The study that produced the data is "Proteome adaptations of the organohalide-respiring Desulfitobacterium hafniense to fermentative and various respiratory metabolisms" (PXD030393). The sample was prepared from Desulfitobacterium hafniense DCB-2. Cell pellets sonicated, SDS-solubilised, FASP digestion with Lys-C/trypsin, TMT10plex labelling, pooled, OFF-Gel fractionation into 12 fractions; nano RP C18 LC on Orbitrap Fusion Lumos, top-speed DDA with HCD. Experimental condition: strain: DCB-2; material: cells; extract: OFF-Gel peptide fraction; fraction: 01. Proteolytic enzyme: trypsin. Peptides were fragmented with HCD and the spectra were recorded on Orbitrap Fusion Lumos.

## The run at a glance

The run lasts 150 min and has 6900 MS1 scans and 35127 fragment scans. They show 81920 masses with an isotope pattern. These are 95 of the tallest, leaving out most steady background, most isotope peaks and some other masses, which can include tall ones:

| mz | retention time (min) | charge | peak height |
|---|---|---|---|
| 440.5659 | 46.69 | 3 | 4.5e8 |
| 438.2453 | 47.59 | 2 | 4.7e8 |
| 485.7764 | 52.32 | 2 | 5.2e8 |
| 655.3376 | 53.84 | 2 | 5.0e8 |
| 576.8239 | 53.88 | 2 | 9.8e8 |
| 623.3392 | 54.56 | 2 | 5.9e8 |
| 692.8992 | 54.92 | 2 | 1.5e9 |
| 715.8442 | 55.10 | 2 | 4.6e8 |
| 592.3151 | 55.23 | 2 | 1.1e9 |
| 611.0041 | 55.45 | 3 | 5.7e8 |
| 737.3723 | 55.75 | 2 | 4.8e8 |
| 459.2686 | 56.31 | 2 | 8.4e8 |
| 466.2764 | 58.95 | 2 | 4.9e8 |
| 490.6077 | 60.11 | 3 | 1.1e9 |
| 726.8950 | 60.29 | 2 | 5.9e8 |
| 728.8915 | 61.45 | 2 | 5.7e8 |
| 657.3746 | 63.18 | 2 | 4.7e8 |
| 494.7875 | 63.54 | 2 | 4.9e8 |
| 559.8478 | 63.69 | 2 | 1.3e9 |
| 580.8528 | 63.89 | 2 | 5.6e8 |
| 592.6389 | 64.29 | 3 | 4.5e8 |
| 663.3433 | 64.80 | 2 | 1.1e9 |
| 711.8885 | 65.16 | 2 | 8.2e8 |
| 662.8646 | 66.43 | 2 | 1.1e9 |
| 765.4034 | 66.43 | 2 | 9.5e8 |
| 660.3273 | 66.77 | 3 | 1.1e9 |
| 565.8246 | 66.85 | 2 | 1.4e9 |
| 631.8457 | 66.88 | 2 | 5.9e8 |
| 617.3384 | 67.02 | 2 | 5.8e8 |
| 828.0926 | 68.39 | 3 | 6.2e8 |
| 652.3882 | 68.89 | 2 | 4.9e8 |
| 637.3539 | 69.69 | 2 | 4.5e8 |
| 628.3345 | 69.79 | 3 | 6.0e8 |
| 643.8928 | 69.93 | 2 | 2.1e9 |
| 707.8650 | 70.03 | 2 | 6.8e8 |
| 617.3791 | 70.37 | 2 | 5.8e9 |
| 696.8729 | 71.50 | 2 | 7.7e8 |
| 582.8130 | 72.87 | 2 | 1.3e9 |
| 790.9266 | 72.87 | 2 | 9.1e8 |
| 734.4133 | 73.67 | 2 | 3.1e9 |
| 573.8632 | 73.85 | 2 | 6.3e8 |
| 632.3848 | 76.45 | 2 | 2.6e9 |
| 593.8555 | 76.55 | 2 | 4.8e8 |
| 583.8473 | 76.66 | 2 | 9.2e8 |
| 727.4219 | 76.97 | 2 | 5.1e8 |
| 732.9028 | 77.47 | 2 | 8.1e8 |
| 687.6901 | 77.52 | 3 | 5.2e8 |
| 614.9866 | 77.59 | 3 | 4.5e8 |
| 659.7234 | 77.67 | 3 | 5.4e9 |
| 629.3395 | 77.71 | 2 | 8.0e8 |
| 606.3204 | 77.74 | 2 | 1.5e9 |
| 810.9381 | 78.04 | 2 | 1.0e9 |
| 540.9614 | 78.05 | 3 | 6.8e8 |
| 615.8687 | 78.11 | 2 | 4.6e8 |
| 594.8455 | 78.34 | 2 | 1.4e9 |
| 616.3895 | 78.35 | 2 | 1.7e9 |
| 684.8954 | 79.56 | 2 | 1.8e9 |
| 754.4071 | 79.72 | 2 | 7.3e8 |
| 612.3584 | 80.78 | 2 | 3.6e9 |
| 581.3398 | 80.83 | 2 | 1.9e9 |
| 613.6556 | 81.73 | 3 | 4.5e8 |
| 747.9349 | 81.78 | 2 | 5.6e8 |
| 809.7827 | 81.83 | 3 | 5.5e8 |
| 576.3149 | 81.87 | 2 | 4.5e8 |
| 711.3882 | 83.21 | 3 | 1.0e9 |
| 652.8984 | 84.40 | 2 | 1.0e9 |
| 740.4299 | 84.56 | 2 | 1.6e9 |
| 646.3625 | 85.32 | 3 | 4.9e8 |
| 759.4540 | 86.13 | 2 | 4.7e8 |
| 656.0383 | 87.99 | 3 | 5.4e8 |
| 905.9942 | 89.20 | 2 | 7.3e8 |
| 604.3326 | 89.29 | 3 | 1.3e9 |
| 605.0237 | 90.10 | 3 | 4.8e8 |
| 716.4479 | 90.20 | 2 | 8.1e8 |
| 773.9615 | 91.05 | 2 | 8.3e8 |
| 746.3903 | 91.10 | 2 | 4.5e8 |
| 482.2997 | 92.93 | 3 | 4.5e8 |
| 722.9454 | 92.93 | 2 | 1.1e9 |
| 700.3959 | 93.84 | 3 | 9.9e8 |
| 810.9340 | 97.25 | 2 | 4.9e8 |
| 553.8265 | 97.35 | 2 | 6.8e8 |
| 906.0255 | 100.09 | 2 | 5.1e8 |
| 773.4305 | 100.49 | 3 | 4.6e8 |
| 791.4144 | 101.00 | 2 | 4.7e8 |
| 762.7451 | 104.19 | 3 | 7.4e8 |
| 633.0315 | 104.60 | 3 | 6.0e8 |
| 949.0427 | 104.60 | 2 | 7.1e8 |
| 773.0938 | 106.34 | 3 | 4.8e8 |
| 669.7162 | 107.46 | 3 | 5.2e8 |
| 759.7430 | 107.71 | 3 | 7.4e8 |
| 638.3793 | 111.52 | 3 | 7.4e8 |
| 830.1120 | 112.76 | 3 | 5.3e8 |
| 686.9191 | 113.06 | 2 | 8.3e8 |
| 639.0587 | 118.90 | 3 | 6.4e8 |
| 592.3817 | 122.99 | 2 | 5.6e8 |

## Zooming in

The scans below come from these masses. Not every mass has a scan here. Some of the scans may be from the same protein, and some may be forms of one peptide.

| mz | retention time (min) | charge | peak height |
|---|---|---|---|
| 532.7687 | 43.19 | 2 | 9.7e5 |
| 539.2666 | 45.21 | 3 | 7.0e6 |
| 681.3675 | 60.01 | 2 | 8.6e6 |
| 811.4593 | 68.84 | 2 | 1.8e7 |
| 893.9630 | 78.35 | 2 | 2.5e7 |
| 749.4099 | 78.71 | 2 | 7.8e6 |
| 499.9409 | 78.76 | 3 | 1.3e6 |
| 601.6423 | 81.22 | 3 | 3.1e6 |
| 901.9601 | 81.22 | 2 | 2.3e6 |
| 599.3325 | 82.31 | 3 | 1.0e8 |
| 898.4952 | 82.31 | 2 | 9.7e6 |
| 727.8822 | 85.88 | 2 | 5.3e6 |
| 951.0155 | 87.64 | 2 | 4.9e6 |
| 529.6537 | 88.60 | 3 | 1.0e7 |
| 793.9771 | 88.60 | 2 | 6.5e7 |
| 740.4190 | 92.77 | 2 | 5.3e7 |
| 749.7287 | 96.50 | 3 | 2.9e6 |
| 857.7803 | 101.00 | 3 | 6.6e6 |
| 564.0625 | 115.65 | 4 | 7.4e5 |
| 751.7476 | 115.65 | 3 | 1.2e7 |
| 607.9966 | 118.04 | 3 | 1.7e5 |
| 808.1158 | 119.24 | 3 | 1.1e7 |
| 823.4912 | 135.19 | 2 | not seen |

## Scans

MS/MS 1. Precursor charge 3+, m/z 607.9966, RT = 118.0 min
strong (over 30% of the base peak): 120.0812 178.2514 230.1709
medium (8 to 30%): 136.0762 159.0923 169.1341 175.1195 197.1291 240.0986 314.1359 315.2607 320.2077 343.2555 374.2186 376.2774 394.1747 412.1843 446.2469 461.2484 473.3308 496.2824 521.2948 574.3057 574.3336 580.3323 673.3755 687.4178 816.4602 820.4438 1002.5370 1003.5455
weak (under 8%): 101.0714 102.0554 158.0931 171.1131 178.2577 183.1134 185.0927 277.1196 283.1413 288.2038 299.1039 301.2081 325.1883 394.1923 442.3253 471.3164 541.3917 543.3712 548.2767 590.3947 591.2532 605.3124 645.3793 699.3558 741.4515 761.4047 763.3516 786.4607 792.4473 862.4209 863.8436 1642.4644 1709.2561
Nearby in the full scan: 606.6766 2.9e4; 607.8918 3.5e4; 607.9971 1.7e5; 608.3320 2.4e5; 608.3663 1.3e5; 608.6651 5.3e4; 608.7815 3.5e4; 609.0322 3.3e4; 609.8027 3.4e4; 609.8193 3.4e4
Leading candidate: [TMT6plex]-SEQVFWELISQAR
ID confidence: 99%
Not ruled out: -
From: Negative regulator of genetic competence (Dhaf_4102, B8FTL9)
Marked peaks:
120.0812: immonium F
230.1709: whole tag
574.3057: b3
673.3755: b4
159.0923: immonium W
175.1195: y1
820.4438: b5
461.2484: y4
374.2186: y3
816.4602: y7
687.4178: y6
574.3336: y5
446.2469: b2
1002.5370: y8
102.0554: immonium E
101.0714: immonium Q
158.0931: y1-NH3
645.3793: a4
792.4473: a5

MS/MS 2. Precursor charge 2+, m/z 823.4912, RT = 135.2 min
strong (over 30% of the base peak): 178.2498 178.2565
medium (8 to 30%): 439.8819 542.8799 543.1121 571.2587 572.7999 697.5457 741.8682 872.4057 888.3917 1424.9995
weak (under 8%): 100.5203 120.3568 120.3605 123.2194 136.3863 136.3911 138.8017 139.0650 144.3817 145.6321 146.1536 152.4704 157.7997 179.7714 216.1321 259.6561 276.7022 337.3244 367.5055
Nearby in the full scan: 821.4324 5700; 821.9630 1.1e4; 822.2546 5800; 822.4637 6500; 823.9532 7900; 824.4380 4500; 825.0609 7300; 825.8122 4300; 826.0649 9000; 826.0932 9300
Leading candidate: unknown

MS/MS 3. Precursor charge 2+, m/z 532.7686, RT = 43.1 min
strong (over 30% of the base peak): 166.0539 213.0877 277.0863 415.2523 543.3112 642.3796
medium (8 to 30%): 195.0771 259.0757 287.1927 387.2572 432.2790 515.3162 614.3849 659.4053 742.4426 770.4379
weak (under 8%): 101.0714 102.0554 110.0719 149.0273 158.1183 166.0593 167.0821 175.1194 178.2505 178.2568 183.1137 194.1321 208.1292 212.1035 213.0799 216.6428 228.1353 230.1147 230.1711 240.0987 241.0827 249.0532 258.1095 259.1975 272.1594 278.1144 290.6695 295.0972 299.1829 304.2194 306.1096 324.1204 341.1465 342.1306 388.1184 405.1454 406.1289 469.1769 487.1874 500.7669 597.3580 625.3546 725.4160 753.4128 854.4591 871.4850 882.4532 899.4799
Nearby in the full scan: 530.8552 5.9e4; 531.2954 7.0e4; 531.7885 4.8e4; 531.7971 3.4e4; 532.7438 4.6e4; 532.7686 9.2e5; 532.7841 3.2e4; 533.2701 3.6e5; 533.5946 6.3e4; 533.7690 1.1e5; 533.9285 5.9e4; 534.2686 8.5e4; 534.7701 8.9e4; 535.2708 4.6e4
Leading candidate: [TMT6plex]-GQQVQEM[Oxidation]
ID confidence: 99%
Not ruled out: -
From: Peptidase M16 domain protein (Dhaf_3667, B8FQZ7)
Marked peaks:
543.3112: b3
166.0539: y1
642.3796: b4
415.2523: b2
277.0863: y2-H2O
515.3162: a3
614.3849: a4
770.4379: b5
387.2572: a2
742.4426: a5
287.1927: b1
230.1711: whole tag
405.1454: y3-H2O
899.4799: b6
101.0714: immonium Q
240.0987: internal QE-H2O
102.0554: immonium E
258.1095: internal QE
871.4850: a6
295.0972: y2
406.1289: y3-NH3
228.1353: internal QV
230.1147: internal QE-CO
753.4128: b5-NH3
625.3546: b4-NH3
500.7669: p-CH4SO++
259.1975: a1
882.4532: b6-NH3

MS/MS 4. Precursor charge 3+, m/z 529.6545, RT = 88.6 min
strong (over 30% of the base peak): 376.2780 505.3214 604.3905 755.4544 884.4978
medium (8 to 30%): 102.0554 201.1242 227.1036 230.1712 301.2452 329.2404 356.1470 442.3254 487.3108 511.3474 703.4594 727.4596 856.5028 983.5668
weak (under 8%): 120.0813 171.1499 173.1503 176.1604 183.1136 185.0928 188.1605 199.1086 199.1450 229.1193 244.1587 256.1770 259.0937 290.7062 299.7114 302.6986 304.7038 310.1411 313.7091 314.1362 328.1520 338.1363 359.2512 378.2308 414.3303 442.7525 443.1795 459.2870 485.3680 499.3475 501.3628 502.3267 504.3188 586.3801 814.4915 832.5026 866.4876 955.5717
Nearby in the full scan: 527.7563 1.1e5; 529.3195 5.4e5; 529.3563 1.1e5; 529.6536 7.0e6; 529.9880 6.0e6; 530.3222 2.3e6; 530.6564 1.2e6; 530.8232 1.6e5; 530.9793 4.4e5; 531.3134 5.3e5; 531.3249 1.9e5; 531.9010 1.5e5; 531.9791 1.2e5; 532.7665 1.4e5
Leading candidate: [TMT6plex]-VISPEEVVEK[TMT6plex]
ID confidence: 99%
Not ruled out: -
From: Peptidase M16 domain protein (Dhaf_3667, B8FQZ7)
Marked peaks:
505.3214: y2
884.4978: b6
604.3905: y3
376.2780: y1
755.4544: b5
442.3254: b2
230.1712: whole tag
329.2404: b1
511.3474: b3-H2O
856.5028: a6
102.0554: immonium E
227.1036: internal PE
487.3108: y2-H2O
356.1470: internal PEE
703.4594: y4
301.2452: a1
727.4596: a5
983.5668: b7
201.1242: internal IS
171.1499: internal VV-CO
229.1193: internal EV
199.1086: internal PE-CO
832.5026: y5
501.3628: a3
338.1363: internal PEE-H2O
414.3303: a2
183.1136: internal IS-H2O
244.1587: y2-H2O++
955.5717: a7
866.4876: b6-H2O
259.0937: internal EE
199.1450: internal VV
586.3801: y3-H2O
302.6986: y3++
814.4915: y5-H2O
443.1795: internal SPEE
314.1362: internal SPE
185.0928: internal SP
359.2512: y1-NH3

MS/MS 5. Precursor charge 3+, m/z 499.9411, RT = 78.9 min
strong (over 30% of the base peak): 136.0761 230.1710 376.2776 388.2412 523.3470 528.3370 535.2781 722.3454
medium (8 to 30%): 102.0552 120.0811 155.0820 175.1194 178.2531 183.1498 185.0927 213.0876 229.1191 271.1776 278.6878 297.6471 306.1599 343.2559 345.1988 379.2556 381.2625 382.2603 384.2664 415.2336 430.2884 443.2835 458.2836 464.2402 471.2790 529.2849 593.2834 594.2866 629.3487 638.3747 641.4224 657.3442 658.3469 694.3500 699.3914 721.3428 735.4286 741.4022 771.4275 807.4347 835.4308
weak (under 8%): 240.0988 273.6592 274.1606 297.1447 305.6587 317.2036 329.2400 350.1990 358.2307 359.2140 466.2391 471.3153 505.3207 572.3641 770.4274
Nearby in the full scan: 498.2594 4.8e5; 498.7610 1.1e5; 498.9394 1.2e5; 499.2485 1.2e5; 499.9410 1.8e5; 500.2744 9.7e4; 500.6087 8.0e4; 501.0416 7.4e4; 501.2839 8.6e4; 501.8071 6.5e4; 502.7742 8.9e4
Leading candidate: [TMT6plex]-TGM[Oxidation]LDPDFK[TMT6plex]
ID confidence: 99%
Not ruled out: -
From: Translation initiation factor IF-2 (infB, Q24UI6)
Marked peaks:
230.1710: whole tag
376.2776: y1
523.3470: y2
535.2781: b3
388.2412: b2
638.3747: y3
699.3914: b5-CH4SO
735.4286: y4
120.0811: immonium F
471.2790: b3-CH4SO
359.2140: y4-H2O++

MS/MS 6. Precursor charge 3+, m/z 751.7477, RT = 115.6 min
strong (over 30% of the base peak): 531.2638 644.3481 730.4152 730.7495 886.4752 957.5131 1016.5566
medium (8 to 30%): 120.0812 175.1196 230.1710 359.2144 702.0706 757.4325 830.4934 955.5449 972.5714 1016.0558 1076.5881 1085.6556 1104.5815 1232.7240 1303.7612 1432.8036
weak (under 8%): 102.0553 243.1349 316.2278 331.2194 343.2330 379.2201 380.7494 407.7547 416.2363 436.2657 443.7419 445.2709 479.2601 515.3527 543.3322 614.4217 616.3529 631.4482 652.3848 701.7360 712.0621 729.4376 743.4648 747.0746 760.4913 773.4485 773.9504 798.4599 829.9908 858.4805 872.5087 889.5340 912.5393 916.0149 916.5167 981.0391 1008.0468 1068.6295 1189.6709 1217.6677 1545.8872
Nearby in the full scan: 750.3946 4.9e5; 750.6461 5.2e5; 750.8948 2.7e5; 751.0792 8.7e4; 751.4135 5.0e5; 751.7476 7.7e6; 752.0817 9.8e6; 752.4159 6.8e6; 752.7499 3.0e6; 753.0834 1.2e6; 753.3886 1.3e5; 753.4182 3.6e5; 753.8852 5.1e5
Leading candidate: [TMT6plex]-EGDIIEAFIM[Oxidation]EEVK[TMT6plex]R
ID confidence: 99%
Not ruled out: -
From: Translation initiation factor IF-2 (infB, Q24UI6)
Marked peaks:
730.7495: p-CH4SO+++ isotope
730.4152: p-CH4SO+++
531.2638: b3
644.3481: b4
957.5131: b7
886.4752: b6
230.1710: whole tag
757.4325: b5
972.5714: y6-CH4SO
120.0812: immonium F
1104.5815: b8
175.1196: y1
1085.6556: y7-CH4SO
1432.8036: y10-CH4SO
359.2144: b1
1232.7240: y8-CH4SO
1303.7612: y9-CH4SO
1076.5881: a8
380.7494: y4++
331.2194: a1
889.5340: y5
436.2657: y5-H2O++
515.3527: y2-NH3
1189.6709: a9
316.2278: y3++
858.4805: a6
760.4913: y4
1545.8872: y11-CH4SO
872.5087: y5-NH3
445.2709: y5++
729.4376: a5
743.4648: y4-NH3
631.4482: y3
102.0553: immonium E
1217.6677: b9
614.4217: y3-NH3
616.3529: a4
243.1349: internal IE
416.2363: b2

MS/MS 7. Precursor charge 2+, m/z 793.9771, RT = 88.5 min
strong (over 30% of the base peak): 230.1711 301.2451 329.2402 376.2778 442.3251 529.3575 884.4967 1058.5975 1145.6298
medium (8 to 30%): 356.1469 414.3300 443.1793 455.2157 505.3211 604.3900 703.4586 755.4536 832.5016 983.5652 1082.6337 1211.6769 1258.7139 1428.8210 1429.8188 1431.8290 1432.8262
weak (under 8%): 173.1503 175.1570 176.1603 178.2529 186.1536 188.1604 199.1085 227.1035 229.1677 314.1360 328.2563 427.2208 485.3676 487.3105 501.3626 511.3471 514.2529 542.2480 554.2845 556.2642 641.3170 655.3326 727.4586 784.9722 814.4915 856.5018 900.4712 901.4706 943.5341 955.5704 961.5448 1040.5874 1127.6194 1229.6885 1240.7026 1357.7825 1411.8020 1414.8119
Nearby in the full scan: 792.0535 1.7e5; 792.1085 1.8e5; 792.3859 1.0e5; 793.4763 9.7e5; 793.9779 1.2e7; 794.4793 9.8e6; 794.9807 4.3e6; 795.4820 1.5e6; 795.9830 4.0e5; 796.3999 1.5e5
The same neutral mass as scan 4, in a different charge state and at about the same time. Recurring here: scan 4's b5, b6, b7, y1, y2, y3, y4 and y5.
Leading candidate: [TMT6plex]-VISPEEVVEK[TMT6plex]
ID confidence: 99%
Not ruled out: -
From: Peptidase M16 domain protein (Dhaf_3667, B8FQZ7)
Marked peaks:
230.1711: whole tag
329.2402: b1
1058.5975: y7
301.2451: a1
442.3251: b2
529.3575: b3
376.2778: y1
1145.6298: y8
884.4967: b6
505.3211: y2
604.3900: y3
1258.7139: y9
983.5652: b7
703.4586: y4
356.1469: internal PEE
832.5016: y5
1082.6337: b8
755.4536: b5
455.2157: internal PEEV
414.3300: a2
1211.6769: b9
443.1793: internal SPEE
856.5018: a6
501.3626: a3
227.1035: internal PE
961.5448: y6
955.5704: a7
511.3471: b3-H2O
727.4586: a5
427.2208: internal ISPE
784.9722: p-H2O++
554.2845: internal PEEVV
314.1360: internal SPE
1127.6194: y8-H2O
199.1085: internal PE-CO
487.3105: y2-H2O
814.4915: y5-H2O
1240.7026: y9-H2O
1040.5874: y7-H2O
943.5341: y6-H2O

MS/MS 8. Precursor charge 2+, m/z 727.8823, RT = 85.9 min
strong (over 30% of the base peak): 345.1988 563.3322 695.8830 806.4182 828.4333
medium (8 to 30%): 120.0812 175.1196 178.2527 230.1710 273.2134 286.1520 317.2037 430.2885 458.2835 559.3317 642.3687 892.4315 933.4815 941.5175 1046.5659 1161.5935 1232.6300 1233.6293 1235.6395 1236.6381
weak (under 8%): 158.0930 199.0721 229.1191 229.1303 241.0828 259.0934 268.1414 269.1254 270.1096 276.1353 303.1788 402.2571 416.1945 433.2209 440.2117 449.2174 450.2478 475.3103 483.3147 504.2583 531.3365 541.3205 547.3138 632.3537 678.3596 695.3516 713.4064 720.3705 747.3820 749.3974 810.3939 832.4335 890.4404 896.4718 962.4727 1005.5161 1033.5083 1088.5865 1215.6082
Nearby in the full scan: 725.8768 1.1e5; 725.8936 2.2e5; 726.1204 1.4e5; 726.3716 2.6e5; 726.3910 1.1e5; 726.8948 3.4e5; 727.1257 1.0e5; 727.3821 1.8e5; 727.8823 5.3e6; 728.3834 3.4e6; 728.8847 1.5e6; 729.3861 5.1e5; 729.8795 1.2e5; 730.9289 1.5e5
Leading candidate: [TMT6plex]-DITM[Oxidation]ADLFQR
ID confidence: 99%
Not ruled out: -
From: Negative regulator of genetic competence (Dhaf_4102, B8FTL9)
Marked peaks:
695.8830: p-CH4SO++
828.4333: b6-CH4SO
563.3322: y4
345.1988: b1
317.2037: a1
1046.5659: y9-CH4SO
175.1196: y1
941.5175: b7-CH4SO
230.1710: whole tag
120.0812: immonium F
933.4815: y8-CH4SO
892.4315: b6
458.2835: b2
430.2885: a2
559.3317: b3
286.1520: y2-NH3
642.3687: b4-CH4SO
531.3365: a3
1088.5865: b8-CH4SO
433.2209: y3-NH3
832.4335: y7-CH4SO
713.4064: b5-CH4SO
749.3974: y6
678.3596: y5
440.2117: y7-NH3++
1005.5161: b7
450.2478: y3
303.1788: y2
158.0930: y1-NH3
541.3205: b3-H2O

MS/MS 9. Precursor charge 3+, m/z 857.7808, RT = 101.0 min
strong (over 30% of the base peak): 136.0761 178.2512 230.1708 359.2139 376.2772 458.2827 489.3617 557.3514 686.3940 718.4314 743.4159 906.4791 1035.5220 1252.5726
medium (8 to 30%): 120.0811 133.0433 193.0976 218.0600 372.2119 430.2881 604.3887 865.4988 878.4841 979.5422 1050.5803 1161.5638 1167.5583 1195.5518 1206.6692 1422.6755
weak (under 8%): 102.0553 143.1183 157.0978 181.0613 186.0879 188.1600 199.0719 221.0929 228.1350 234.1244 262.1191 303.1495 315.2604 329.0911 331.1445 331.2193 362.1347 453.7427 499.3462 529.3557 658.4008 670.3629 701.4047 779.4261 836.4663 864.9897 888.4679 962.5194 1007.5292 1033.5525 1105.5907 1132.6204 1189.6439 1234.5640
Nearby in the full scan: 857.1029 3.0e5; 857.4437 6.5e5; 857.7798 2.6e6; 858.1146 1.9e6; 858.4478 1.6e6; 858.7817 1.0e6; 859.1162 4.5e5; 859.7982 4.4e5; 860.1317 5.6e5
Leading candidate: [TMT6plex]-EVVEGYEC[Carbamidomethyl]GIGVANFNDIK[TMT6plex]
ID confidence: 99%
Not ruled out: -
From: Translation initiation factor IF-2 (infB, Q24UI6)
Marked peaks:
743.4159: b5
230.1708: whole tag
376.2772: y1
906.4791: b6
136.0761: immonium Y
489.3617: y2
1252.5726: b9
686.3940: b4
458.2827: b2
1035.5220: b7
557.3514: b3
718.4314: y4
359.2139: b1
878.4841: a6
1050.5803: y7
865.4988: y5
979.5422: y6
604.3887: y3
1206.6692: y9
1195.5518: b8
120.0811: immonium F
1167.5583: a8
430.2881: a2
193.0976: internal GY-CO
133.0433: immonium C(cam)
218.0600: internal C[Carbamidomethyl]G
1422.6755: b11
1007.5292: a7
102.0553: immonium E
234.1244: internal NF-CO
262.1191: internal NF
228.1350: internal GIG
1033.5525: y7-NH3
658.4008: a4
186.0879: internal AN
888.4679: b6-H2O
962.5194: y6-NH3
529.3557: a3
331.2193: a1
331.1445: internal C[Carbamidomethyl]GI
1189.6439: y9-NH3
701.4047: y4-NH3
157.0978: internal GV
1132.6204: y8-NH3
1234.5640: b9-H2O
221.0929: internal GY

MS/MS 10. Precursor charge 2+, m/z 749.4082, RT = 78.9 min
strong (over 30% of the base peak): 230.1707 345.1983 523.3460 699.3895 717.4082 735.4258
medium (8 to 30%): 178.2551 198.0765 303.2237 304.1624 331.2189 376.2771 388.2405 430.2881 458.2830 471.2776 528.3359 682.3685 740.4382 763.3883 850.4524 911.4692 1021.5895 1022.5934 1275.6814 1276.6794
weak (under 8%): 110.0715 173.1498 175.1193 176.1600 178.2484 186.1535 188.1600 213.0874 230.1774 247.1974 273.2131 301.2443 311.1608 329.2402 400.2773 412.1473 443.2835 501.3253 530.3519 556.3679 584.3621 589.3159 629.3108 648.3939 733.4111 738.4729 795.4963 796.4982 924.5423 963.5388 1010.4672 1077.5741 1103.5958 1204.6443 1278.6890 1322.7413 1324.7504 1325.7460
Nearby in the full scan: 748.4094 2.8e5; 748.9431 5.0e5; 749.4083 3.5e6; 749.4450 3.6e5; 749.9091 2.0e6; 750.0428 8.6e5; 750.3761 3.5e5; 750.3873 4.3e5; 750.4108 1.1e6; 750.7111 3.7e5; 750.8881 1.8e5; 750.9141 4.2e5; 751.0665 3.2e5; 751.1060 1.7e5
Same neutral mass as scan 5, in a different charge state and at about the same time. Shared peaks include that scan's b2, y1, y2 and y4.
Leading candidate: [TMT6plex]-TGM[Oxidation]LDPDFK[TMT6plex]
ID confidence: 99%
Not ruled out: -
From: Translation initiation factor IF-2 (infB, Q24UI6)
Marked peaks:
735.4258: y4
699.3895: b5-CH4SO
230.1707: whole tag
717.4082: p-CH4SO++
523.3460: y2
376.2771: y1
911.4692: b7-CH4SO
331.2189: b1
471.2776: b3-CH4SO
303.2237: a1
763.3883: b5
388.2405: b2
850.4524: y5
1103.5958: y8-CH4SO
584.3621: b4-CH4SO
963.5388: y6

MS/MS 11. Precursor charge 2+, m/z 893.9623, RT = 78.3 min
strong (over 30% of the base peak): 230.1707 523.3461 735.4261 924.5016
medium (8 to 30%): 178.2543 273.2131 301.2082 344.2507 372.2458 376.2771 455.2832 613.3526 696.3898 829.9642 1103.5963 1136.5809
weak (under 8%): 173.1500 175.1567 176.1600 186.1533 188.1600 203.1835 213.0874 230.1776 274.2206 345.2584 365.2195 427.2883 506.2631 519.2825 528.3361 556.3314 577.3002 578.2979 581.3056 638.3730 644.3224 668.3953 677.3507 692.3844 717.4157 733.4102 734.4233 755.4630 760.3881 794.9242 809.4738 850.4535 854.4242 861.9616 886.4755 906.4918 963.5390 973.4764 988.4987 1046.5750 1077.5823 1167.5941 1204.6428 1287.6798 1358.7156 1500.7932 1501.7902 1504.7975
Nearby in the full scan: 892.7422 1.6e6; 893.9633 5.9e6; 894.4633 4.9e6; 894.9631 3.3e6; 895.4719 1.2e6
Compared with scan 10, the neutral mass is about 289.11 Da heavier. Recurring here: scan 10's y1, y2, y4, y5 and y6. Moved by the same mass: that scan's b2 to 677.3507 (b5 here).
Leading candidate: [TMT6plex]-AAM[Oxidation]TGM[Oxidation]LDPDFK[TMT6plex]
ID confidence: 99%
Not ruled out: -
From: Translation initiation factor IF-2 (infB, Q24UI6)
Marked peaks:
735.4261: y4
230.1707: whole tag
523.3461: y2
372.2458: b2
301.2082: b1
273.2131: a1
376.2771: y1
344.2507: a2
455.2832: b3-CH4SO
1103.5963: y8-CH4SO
613.3526: b5-CH4SO
988.4987: b8-CH4SO
556.3314: b4-CH4SO
850.4535: y5
638.3730: y3
213.0874: internal DP
760.3881: b6-CH4SO
519.2825: b3
963.5390: y6
861.9616: p-CH4SO++
1204.6428: y9-CH4SO
677.3507: b5
1167.5941: y8
1046.5750: y7-CH4SO
717.4157: y4-H2O

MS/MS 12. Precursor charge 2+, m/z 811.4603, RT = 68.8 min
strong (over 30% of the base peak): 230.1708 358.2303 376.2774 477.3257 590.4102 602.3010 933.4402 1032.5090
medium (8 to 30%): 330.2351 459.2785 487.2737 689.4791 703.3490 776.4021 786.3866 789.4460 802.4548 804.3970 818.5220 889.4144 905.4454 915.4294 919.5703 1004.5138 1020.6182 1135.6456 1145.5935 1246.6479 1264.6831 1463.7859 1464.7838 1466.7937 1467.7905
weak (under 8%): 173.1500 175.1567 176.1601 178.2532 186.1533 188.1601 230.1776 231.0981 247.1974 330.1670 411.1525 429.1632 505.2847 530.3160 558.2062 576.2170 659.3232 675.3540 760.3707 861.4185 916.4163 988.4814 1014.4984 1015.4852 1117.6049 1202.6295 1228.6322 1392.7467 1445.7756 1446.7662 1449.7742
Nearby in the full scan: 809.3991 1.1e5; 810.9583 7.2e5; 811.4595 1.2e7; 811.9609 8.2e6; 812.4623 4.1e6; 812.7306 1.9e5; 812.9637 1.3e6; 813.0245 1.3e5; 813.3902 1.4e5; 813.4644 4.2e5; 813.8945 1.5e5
Leading candidate: [TMT6plex]-QEDTTEVITK[TMT6plex]
ID confidence: 99%
Not ruled out: -
From: Negative regulator of genetic competence (Dhaf_4102, B8FTL9)
Marked peaks:
933.4402: b6
230.1708: whole tag
602.3010: b3
1032.5090: b7
477.3257: y2
590.4102: y3
376.2774: y1
358.2303: b1
1145.5935: b8
1020.6182: y7
487.2737: b2
330.2351: a1
804.3970: b5
689.4791: y4
905.4454: a6
703.3490: b4
1264.6831: y9
1004.5138: a7
915.4294: b6-H2O
919.5703: y6
818.5220: y5
1135.6456: y8
459.2785: a2
802.4548: p-H2O++
786.3866: b5-H2O
1246.6479: b9
776.4021: a5
675.3540: a4
1014.4984: b7-H2O
1228.6322: b9-H2O
916.4163: b6-NH3
1015.4852: b7-NH3
1117.6049: a8
231.0981: internal TE
330.1670: internal TEV

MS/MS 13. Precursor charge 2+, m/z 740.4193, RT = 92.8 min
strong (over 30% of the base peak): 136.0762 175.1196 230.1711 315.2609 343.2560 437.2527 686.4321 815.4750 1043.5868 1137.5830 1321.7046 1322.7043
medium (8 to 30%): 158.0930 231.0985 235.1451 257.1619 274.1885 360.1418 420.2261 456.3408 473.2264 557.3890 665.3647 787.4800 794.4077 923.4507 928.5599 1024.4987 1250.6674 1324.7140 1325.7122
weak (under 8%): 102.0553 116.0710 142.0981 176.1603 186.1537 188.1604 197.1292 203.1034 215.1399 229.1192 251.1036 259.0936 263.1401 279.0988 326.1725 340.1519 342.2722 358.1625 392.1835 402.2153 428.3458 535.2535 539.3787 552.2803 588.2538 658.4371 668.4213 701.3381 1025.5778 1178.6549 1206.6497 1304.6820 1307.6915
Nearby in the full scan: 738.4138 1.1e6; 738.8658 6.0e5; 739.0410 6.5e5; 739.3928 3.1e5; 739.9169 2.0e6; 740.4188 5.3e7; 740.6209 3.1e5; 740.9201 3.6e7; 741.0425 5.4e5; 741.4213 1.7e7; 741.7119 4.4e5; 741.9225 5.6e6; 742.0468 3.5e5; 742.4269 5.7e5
Leading candidate: [TMT6plex]-IITEEIDYVR
ID confidence: 99%
Not ruled out: -
From: Peptidase M16 domain protein (Dhaf_3667, B8FQZ7)
Marked peaks:
230.1711: whole tag
437.2527: y3
1043.5868: b7
175.1196: y1
815.4750: b5
343.2560: b1
1137.5830: y9
315.2609: a1
136.0762: immonium Y
686.4321: b4
456.3408: b2
1024.4987: y8
665.3647: y5
235.1451: internal YV-CO
557.3890: b3
794.4077: y6
257.1619: y2-NH3
360.1418: internal TEE
787.4800: a5
158.0930: y1-NH3
473.2264: internal ITEE
928.5599: b6
231.0985: internal TE
420.2261: y3-NH3
923.4507: y7
274.1885: y2
1206.6497: b8
552.2803: y4
251.1036: internal DY-CO
658.4371: a4
535.2535: y4-NH3
263.1401: internal YV
279.0988: internal DY
259.0936: internal EE
215.1399: internal IT
197.1292: internal IT-H2O
539.3787: b3-H2O
428.3458: a2
229.1192: internal ID
340.1519: internal EID-H2O
358.1625: internal EID
668.4213: b4-H2O
392.1835: internal IDY
1178.6549: a8
1025.5778: b7-H2O
102.0553: immonium E
203.1034: internal TE-CO

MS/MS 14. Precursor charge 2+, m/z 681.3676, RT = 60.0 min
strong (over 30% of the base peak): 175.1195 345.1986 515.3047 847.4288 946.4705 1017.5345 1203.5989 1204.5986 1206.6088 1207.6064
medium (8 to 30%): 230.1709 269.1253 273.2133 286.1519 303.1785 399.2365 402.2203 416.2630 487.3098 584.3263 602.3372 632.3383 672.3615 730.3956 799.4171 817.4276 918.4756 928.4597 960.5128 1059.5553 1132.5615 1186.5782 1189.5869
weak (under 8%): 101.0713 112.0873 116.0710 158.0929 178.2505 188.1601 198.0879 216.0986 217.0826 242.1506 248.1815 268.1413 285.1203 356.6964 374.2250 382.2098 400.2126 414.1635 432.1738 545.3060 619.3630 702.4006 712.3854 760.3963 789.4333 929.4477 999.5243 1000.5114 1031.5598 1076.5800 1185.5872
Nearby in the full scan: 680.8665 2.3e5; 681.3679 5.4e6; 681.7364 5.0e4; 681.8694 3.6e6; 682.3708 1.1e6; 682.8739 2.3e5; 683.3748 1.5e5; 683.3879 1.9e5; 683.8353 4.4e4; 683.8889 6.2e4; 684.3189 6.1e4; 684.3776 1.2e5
Leading candidate: [TMT6plex]-N[Deamidated]GISQSELQR
ID confidence: 99%
Not ruled out: -
From: Peptidase M16 domain protein (Dhaf_3667, B8FQZ7)
Marked peaks:
1017.5345: y9
946.4705: b7
175.1195: y1
515.3047: b3
345.1986: b1
847.4288: y7
730.3956: b5
817.4276: b6
402.2203: b2
416.2630: y3
230.1709: whole tag
918.4756: a7
602.3372: b4
487.3098: a3
1059.5553: b8
286.1519: y2-NH3
672.3615: p-H2O++
799.4171: b6-H2O
928.4597: b7-H2O
632.3383: y5
960.5128: y8
584.3263: b4-H2O
303.1785: y2
399.2365: y3-NH3
702.4006: a5
216.0986: internal SQ
1031.5598: a8
158.0929: y1-NH3
789.4333: a6
999.5243: y9-H2O
242.1506: internal LQ
712.3854: b5-H2O
760.3963: y6
217.0826: internal SE
101.0713: immonium Q
545.3060: y4
374.2250: a2
198.0879: internal SQ-H2O
929.4477: b7-NH3
112.0873: immonium R-NH3
1000.5114: y9-NH3
432.1738: internal SQSE

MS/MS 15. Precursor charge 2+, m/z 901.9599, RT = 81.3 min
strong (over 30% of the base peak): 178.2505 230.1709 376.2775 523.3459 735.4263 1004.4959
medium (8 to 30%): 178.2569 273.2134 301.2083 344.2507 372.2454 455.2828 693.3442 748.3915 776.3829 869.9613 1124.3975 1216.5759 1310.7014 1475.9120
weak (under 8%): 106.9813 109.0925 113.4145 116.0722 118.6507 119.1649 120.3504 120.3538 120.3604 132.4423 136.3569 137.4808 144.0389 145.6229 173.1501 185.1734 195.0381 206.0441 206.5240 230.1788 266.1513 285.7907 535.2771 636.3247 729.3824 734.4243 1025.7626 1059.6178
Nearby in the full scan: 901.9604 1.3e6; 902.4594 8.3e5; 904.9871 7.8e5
Compared with scan 11, this peptide measures about 16.00 Da heavier. Shared peaks include that scan's b1, b2, y1, y2 and y4. Moved by the same mass: scan 11's b3 to 535.2771, b5 to 693.3442.
Leading candidate: [TMT6plex]-AAM[Dioxidation]TGM[Oxidation]LDPDFK[TMT6plex]
ID confidence: 90%
Not ruled out: -
From: Translation initiation factor IF-2 (infB, Q24UI6)
Marked peaks:
735.4263: y4
230.1709: whole tag
523.3459: y2
1004.4959: b8-CH4SO
376.2775: y1
301.2083: b1
372.2454: b2
273.2134: a1
1216.5759: b10-CH4SO
869.9613: p-CH4SO++
776.3829: b6-CH4SO
344.2507: a2
693.3442: b5
636.3247: b4
535.2771: b3

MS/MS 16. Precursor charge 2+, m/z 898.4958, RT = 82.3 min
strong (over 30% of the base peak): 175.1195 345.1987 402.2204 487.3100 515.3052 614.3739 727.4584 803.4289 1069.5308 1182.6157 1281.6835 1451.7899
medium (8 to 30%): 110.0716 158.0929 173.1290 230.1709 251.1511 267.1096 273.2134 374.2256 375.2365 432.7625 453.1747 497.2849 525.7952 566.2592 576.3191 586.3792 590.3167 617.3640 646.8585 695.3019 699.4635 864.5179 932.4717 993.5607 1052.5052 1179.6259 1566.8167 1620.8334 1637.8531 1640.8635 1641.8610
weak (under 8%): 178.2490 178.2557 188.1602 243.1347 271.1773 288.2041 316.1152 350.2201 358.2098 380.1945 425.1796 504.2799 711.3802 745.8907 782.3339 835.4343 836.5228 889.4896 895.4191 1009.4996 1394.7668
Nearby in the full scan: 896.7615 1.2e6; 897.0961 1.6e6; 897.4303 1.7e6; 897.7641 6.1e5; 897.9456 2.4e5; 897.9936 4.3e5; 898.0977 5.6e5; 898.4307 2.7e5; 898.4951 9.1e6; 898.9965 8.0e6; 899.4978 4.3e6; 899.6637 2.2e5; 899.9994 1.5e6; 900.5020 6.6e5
Leading candidate: [TMT6plex]-DGIVIHEGELESLR
ID confidence: 99%
Not ruled out: -
From: Translation initiation factor IF-2 (infB, Q24UI6)
Marked peaks:
515.3052: b3
614.3739: b4
727.4584: b5
487.3100: a3
1069.5308: y9
1451.7899: y13
402.2204: b2
803.4289: y7
1182.6157: y10
175.1195: y1
345.1987: b1
1281.6835: y11
230.1709: whole tag
932.4717: y8
110.0716: immonium H
590.3167: b9++
375.2365: y3
617.3640: y5
525.7952: b8++
586.3792: a4
267.1096: internal HE
864.5179: b6
453.1747: internal HEGE
497.2849: b7++
374.2256: a2
1052.5052: y9-NH3
993.5607: b7
699.4635: a5
158.0929: y1-NH3
646.8585: b10++
251.1511: internal IH
1179.6259: b9
836.5228: a6
288.2041: y2
316.1152: internal EGE
380.1945: internal IHE
889.4896: p-H2O++
504.2799: y4
1394.7668: y12
745.8907: b12-H2O++
350.2201: internal VIH
711.3802: b11++
271.1773: y2-NH3
358.2098: y3-NH3
243.1347: internal EL

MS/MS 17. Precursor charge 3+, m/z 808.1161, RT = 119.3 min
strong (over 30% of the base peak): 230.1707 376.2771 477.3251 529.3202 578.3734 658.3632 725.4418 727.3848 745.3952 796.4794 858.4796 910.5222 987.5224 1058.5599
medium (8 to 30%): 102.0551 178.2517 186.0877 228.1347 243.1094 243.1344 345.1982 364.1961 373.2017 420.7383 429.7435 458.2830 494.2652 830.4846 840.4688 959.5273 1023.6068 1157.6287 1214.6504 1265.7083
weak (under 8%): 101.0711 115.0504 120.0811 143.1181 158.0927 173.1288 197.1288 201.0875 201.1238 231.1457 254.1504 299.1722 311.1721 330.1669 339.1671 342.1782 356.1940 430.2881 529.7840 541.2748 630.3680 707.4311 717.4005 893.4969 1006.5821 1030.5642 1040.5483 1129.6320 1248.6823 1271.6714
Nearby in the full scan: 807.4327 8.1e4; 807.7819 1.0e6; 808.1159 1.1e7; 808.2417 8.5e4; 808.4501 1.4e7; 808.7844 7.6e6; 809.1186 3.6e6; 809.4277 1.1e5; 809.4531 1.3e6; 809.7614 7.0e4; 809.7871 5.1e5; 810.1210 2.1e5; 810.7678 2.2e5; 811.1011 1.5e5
Leading candidate: [TMT6plex]-DIAESLEAVGGQLNAFTTK[TMT6plex]
ID confidence: 99%
Not ruled out: -
From: Peptidase M16 domain protein (Dhaf_3667, B8FQZ7)
Marked peaks:
745.3952: b5
987.5224: b7
1058.5599: b8
578.3734: y3
658.3632: b4
725.4418: y4
727.3848: b5-H2O
858.4796: b6
477.3251: y2
910.5222: y6
376.2771: y1
796.4794: y5
230.1707: whole tag
529.3202: b3
840.4688: b6-H2O
458.2830: b2
345.1982: b1
1157.6287: b9
243.1094: internal GGQ
1023.6068: y7
186.0877: internal GQ
1265.7083: y10
959.5273: a7
243.1344: internal LE
830.4846: a6
102.0551: immonium E
228.1347: internal LN
1214.6504: b10
630.3680: a4
893.4969: y6-NH3
299.1722: internal GQL
120.0811: immonium F
430.2881: a2
173.1288: internal SL-CO
101.0711: immonium Q
201.1238: internal SL
717.4005: a5
342.1782: internal VGGQ
1248.6823: y10-NH3
330.1669: internal ESL
1040.5483: b8-H2O
356.1940: internal QLN
1271.6714: b11
115.0504: internal GG
1006.5821: y7-NH3
707.4311: y4-H2O
158.0927: internal GQ-CO
1129.6320: a9
1030.5642: y18-H2O++
201.0875: internal AE

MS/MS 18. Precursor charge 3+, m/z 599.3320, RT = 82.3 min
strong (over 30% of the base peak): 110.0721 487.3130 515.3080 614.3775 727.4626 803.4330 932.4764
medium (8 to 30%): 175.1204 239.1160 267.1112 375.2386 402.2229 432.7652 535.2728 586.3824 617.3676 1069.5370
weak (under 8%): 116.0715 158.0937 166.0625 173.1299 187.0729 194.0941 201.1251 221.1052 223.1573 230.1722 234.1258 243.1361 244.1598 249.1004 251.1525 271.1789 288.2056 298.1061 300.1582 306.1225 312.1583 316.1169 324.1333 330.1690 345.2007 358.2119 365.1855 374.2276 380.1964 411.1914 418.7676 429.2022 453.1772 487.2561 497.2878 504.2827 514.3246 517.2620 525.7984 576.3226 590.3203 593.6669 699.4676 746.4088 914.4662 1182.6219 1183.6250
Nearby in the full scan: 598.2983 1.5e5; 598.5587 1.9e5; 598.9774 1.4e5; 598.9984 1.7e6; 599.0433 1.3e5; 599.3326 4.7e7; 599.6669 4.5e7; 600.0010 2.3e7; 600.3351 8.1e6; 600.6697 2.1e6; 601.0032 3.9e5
The same neutral mass as scan 16, at another charge and at about the same time. The peaks in common include scan 16's y2, y3, y4, y5, y7, y8, y9 and y10.
Leading candidate: [TMT6plex]-DGIVIHEGELESLR
ID confidence: 99%
Not ruled out: -
From: Translation initiation factor IF-2 (infB, Q24UI6)
Marked peaks:
614.3775: b4
515.3080: b3
110.0721: immonium H
727.4626: b5
803.4330: y7
932.4764: y8
487.3130: a3
175.1204: y1
402.2229: b2
375.2386: y3
267.1112: internal HE
617.3676: y5
1069.5370: y9
586.3824: a4
239.1160: internal HE-CO
535.2728: y9++
432.7652: b6++
345.2007: b1
158.0937: y1-NH3
249.1004: internal HE-H2O
699.4676: a5
504.2827: y4
590.3203: b9++
316.1169: internal EGE
914.4662: y8-H2O
358.2119: y3-NH3
251.1525: internal IH
173.1299: internal SL-CO
243.1361: internal EL
497.2878: b7++
271.1789: y2-NH3
230.1722: whole tag
187.0729: internal EG
525.7984: b8++
746.4088: y6
288.2056: y2
453.1772: internal HEGE
300.1582: internal GEL
298.1061: internal EGE-H2O
201.1251: internal SL
306.1225: internal HEG-H2O
312.1583: internal LES-H2O
330.1690: internal LES
223.1573: internal IH-CO
374.2276: a2
1183.6250: y10 isotope
1182.6219: y10
380.1964: internal IHE
429.2022: internal EGEL
487.2561: y4-NH3
324.1333: internal HEG

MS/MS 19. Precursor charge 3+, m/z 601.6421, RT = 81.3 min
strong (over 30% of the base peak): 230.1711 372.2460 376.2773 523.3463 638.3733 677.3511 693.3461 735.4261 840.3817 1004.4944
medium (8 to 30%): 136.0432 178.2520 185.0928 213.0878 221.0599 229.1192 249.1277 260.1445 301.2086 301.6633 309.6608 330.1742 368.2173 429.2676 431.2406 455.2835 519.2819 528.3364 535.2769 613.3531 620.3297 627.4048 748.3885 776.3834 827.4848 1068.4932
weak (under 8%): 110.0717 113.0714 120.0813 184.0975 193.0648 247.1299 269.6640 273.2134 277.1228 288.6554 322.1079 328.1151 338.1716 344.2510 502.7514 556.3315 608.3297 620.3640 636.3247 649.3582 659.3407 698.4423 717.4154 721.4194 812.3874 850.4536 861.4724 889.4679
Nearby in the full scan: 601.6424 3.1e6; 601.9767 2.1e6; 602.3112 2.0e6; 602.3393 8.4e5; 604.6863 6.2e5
The same neutral mass as scan 15, at another charge and at about the same time. A modification may sit on another residue here, which would move the fragments between the two sites. Shared peaks include that scan's b1, b2, y1, y2 and y4.
Leading candidate: [TMT6plex]-AAM[Oxidation]TGM[Dioxidation]LDPDFK[TMT6plex]
ID confidence: 90%
Not ruled out: -
From: Translation initiation factor IF-2 (infB, Q24UI6)
Marked peaks:
523.3463: y2
735.4261: y4
638.3733: y3
230.1711: whole tag
376.2773: y1
840.3817: b6
372.2460: b2
677.3511: b5
1004.4944: b8-CH4SO
776.3834: b6-CH4SO
213.0878: internal DP
301.2086: b1
185.0928: internal DP-CO
613.3531: b5-CH4SO
519.2819: b3
368.2173: y4++
249.1277: internal M[Dioxidation]L-CO
1068.4932: b8
229.1192: internal LD
455.2835: b3-CH4SO
620.3297: b4
221.0599: internal GM[Dioxidation]
344.2510: a2
273.2134: a1
812.3874: a6
850.4536: y5
556.3315: b4-CH4SO
322.1079: internal TGM[Dioxidation]
120.0813: immonium F
328.1151: internal DPD
889.4679: b7-CH4SO
649.3582: a5
620.3640: y3-H2O
717.4154: y4-H2O
659.3407: b5-H2O
193.0648: internal GM[Dioxidation]-CO
277.1228: internal M[Dioxidation]L

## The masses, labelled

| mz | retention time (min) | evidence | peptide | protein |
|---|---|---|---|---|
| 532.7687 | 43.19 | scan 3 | [TMT6plex]-GQQVQEM[Oxidation] | Peptidase M16 domain protein (B8FQZ7) |
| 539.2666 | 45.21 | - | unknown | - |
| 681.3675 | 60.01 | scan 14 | [TMT6plex]-N[Deamidated]GISQSELQR | Peptidase M16 domain protein (B8FQZ7) |
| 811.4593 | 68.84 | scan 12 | [TMT6plex]-QEDTTEVITK[TMT6plex] | Negative regulator of genetic competence (B8FTL9) |
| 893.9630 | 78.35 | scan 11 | [TMT6plex]-AAM[Oxidation]TGM[Oxidation]LDPDFK[TMT6plex] | infB |
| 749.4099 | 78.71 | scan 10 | [TMT6plex]-TGM[Oxidation]LDPDFK[TMT6plex] | infB |
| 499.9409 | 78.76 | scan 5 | [TMT6plex]-TGM[Oxidation]LDPDFK[TMT6plex] | infB |
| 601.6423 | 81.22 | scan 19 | [TMT6plex]-AAM[Oxidation]TGM[Dioxidation]LDPDFK[TMT6plex] | infB |
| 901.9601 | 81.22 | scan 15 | [TMT6plex]-AAM[Dioxidation]TGM[Oxidation]LDPDFK[TMT6plex] | infB |
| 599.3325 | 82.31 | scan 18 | [TMT6plex]-DGIVIHEGELESLR | infB |
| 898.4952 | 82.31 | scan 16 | [TMT6plex]-DGIVIHEGELESLR | infB |
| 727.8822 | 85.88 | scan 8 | [TMT6plex]-DITM[Oxidation]ADLFQR | Negative regulator of genetic competence (B8FTL9) |
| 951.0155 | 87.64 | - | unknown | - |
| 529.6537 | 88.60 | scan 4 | [TMT6plex]-VISPEEVVEK[TMT6plex] | Peptidase M16 domain protein (B8FQZ7) |
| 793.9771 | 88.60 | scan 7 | [TMT6plex]-VISPEEVVEK[TMT6plex] | Peptidase M16 domain protein (B8FQZ7) |
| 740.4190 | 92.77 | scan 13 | [TMT6plex]-IITEEIDYVR | Peptidase M16 domain protein (B8FQZ7) |
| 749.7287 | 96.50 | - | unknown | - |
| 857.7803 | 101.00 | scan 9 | [TMT6plex]-EVVEGYEC[Carbamidomethyl]GIGVANFNDIK[TMT6plex] | infB |
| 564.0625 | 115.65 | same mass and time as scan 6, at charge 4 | [TMT6plex]-EGDIIEAFIM[Oxidation]EEVK[TMT6plex]R | infB |
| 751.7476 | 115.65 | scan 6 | [TMT6plex]-EGDIIEAFIM[Oxidation]EEVK[TMT6plex]R | infB |
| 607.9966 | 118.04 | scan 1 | [TMT6plex]-SEQVFWELISQAR | Negative regulator of genetic competence (B8FTL9) |
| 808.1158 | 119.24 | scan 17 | [TMT6plex]-DIAESLEAVGGQLNAFTTK[TMT6plex] | Peptidase M16 domain protein (B8FQZ7) |
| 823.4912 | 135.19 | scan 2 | unknown | - |

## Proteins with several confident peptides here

- Scans 1, 8 and 12: 3 peptides of Negative regulator of genetic competence (Dhaf_4102, B8FTL9). These scans cover residues 24-33, 37-49 and 79-88 of its 193 residues.
- Scans 3, 4, 7, 13, 14 and 17: 5 peptides of Peptidase M16 domain protein (Dhaf_3667, B8FQZ7). These scans cover residues 13-22, 63-81, 222-228, 325-334 and 367-376 of its 424 residues.
- Scans 5, 6, 9, 10, 11, 15, 16, 18 and 19: 5 peptides of Translation initiation factor IF-2 (infB, Q24UI6). These scans cover residues 862-873, 915-928 and 936-969 of its 971 residues.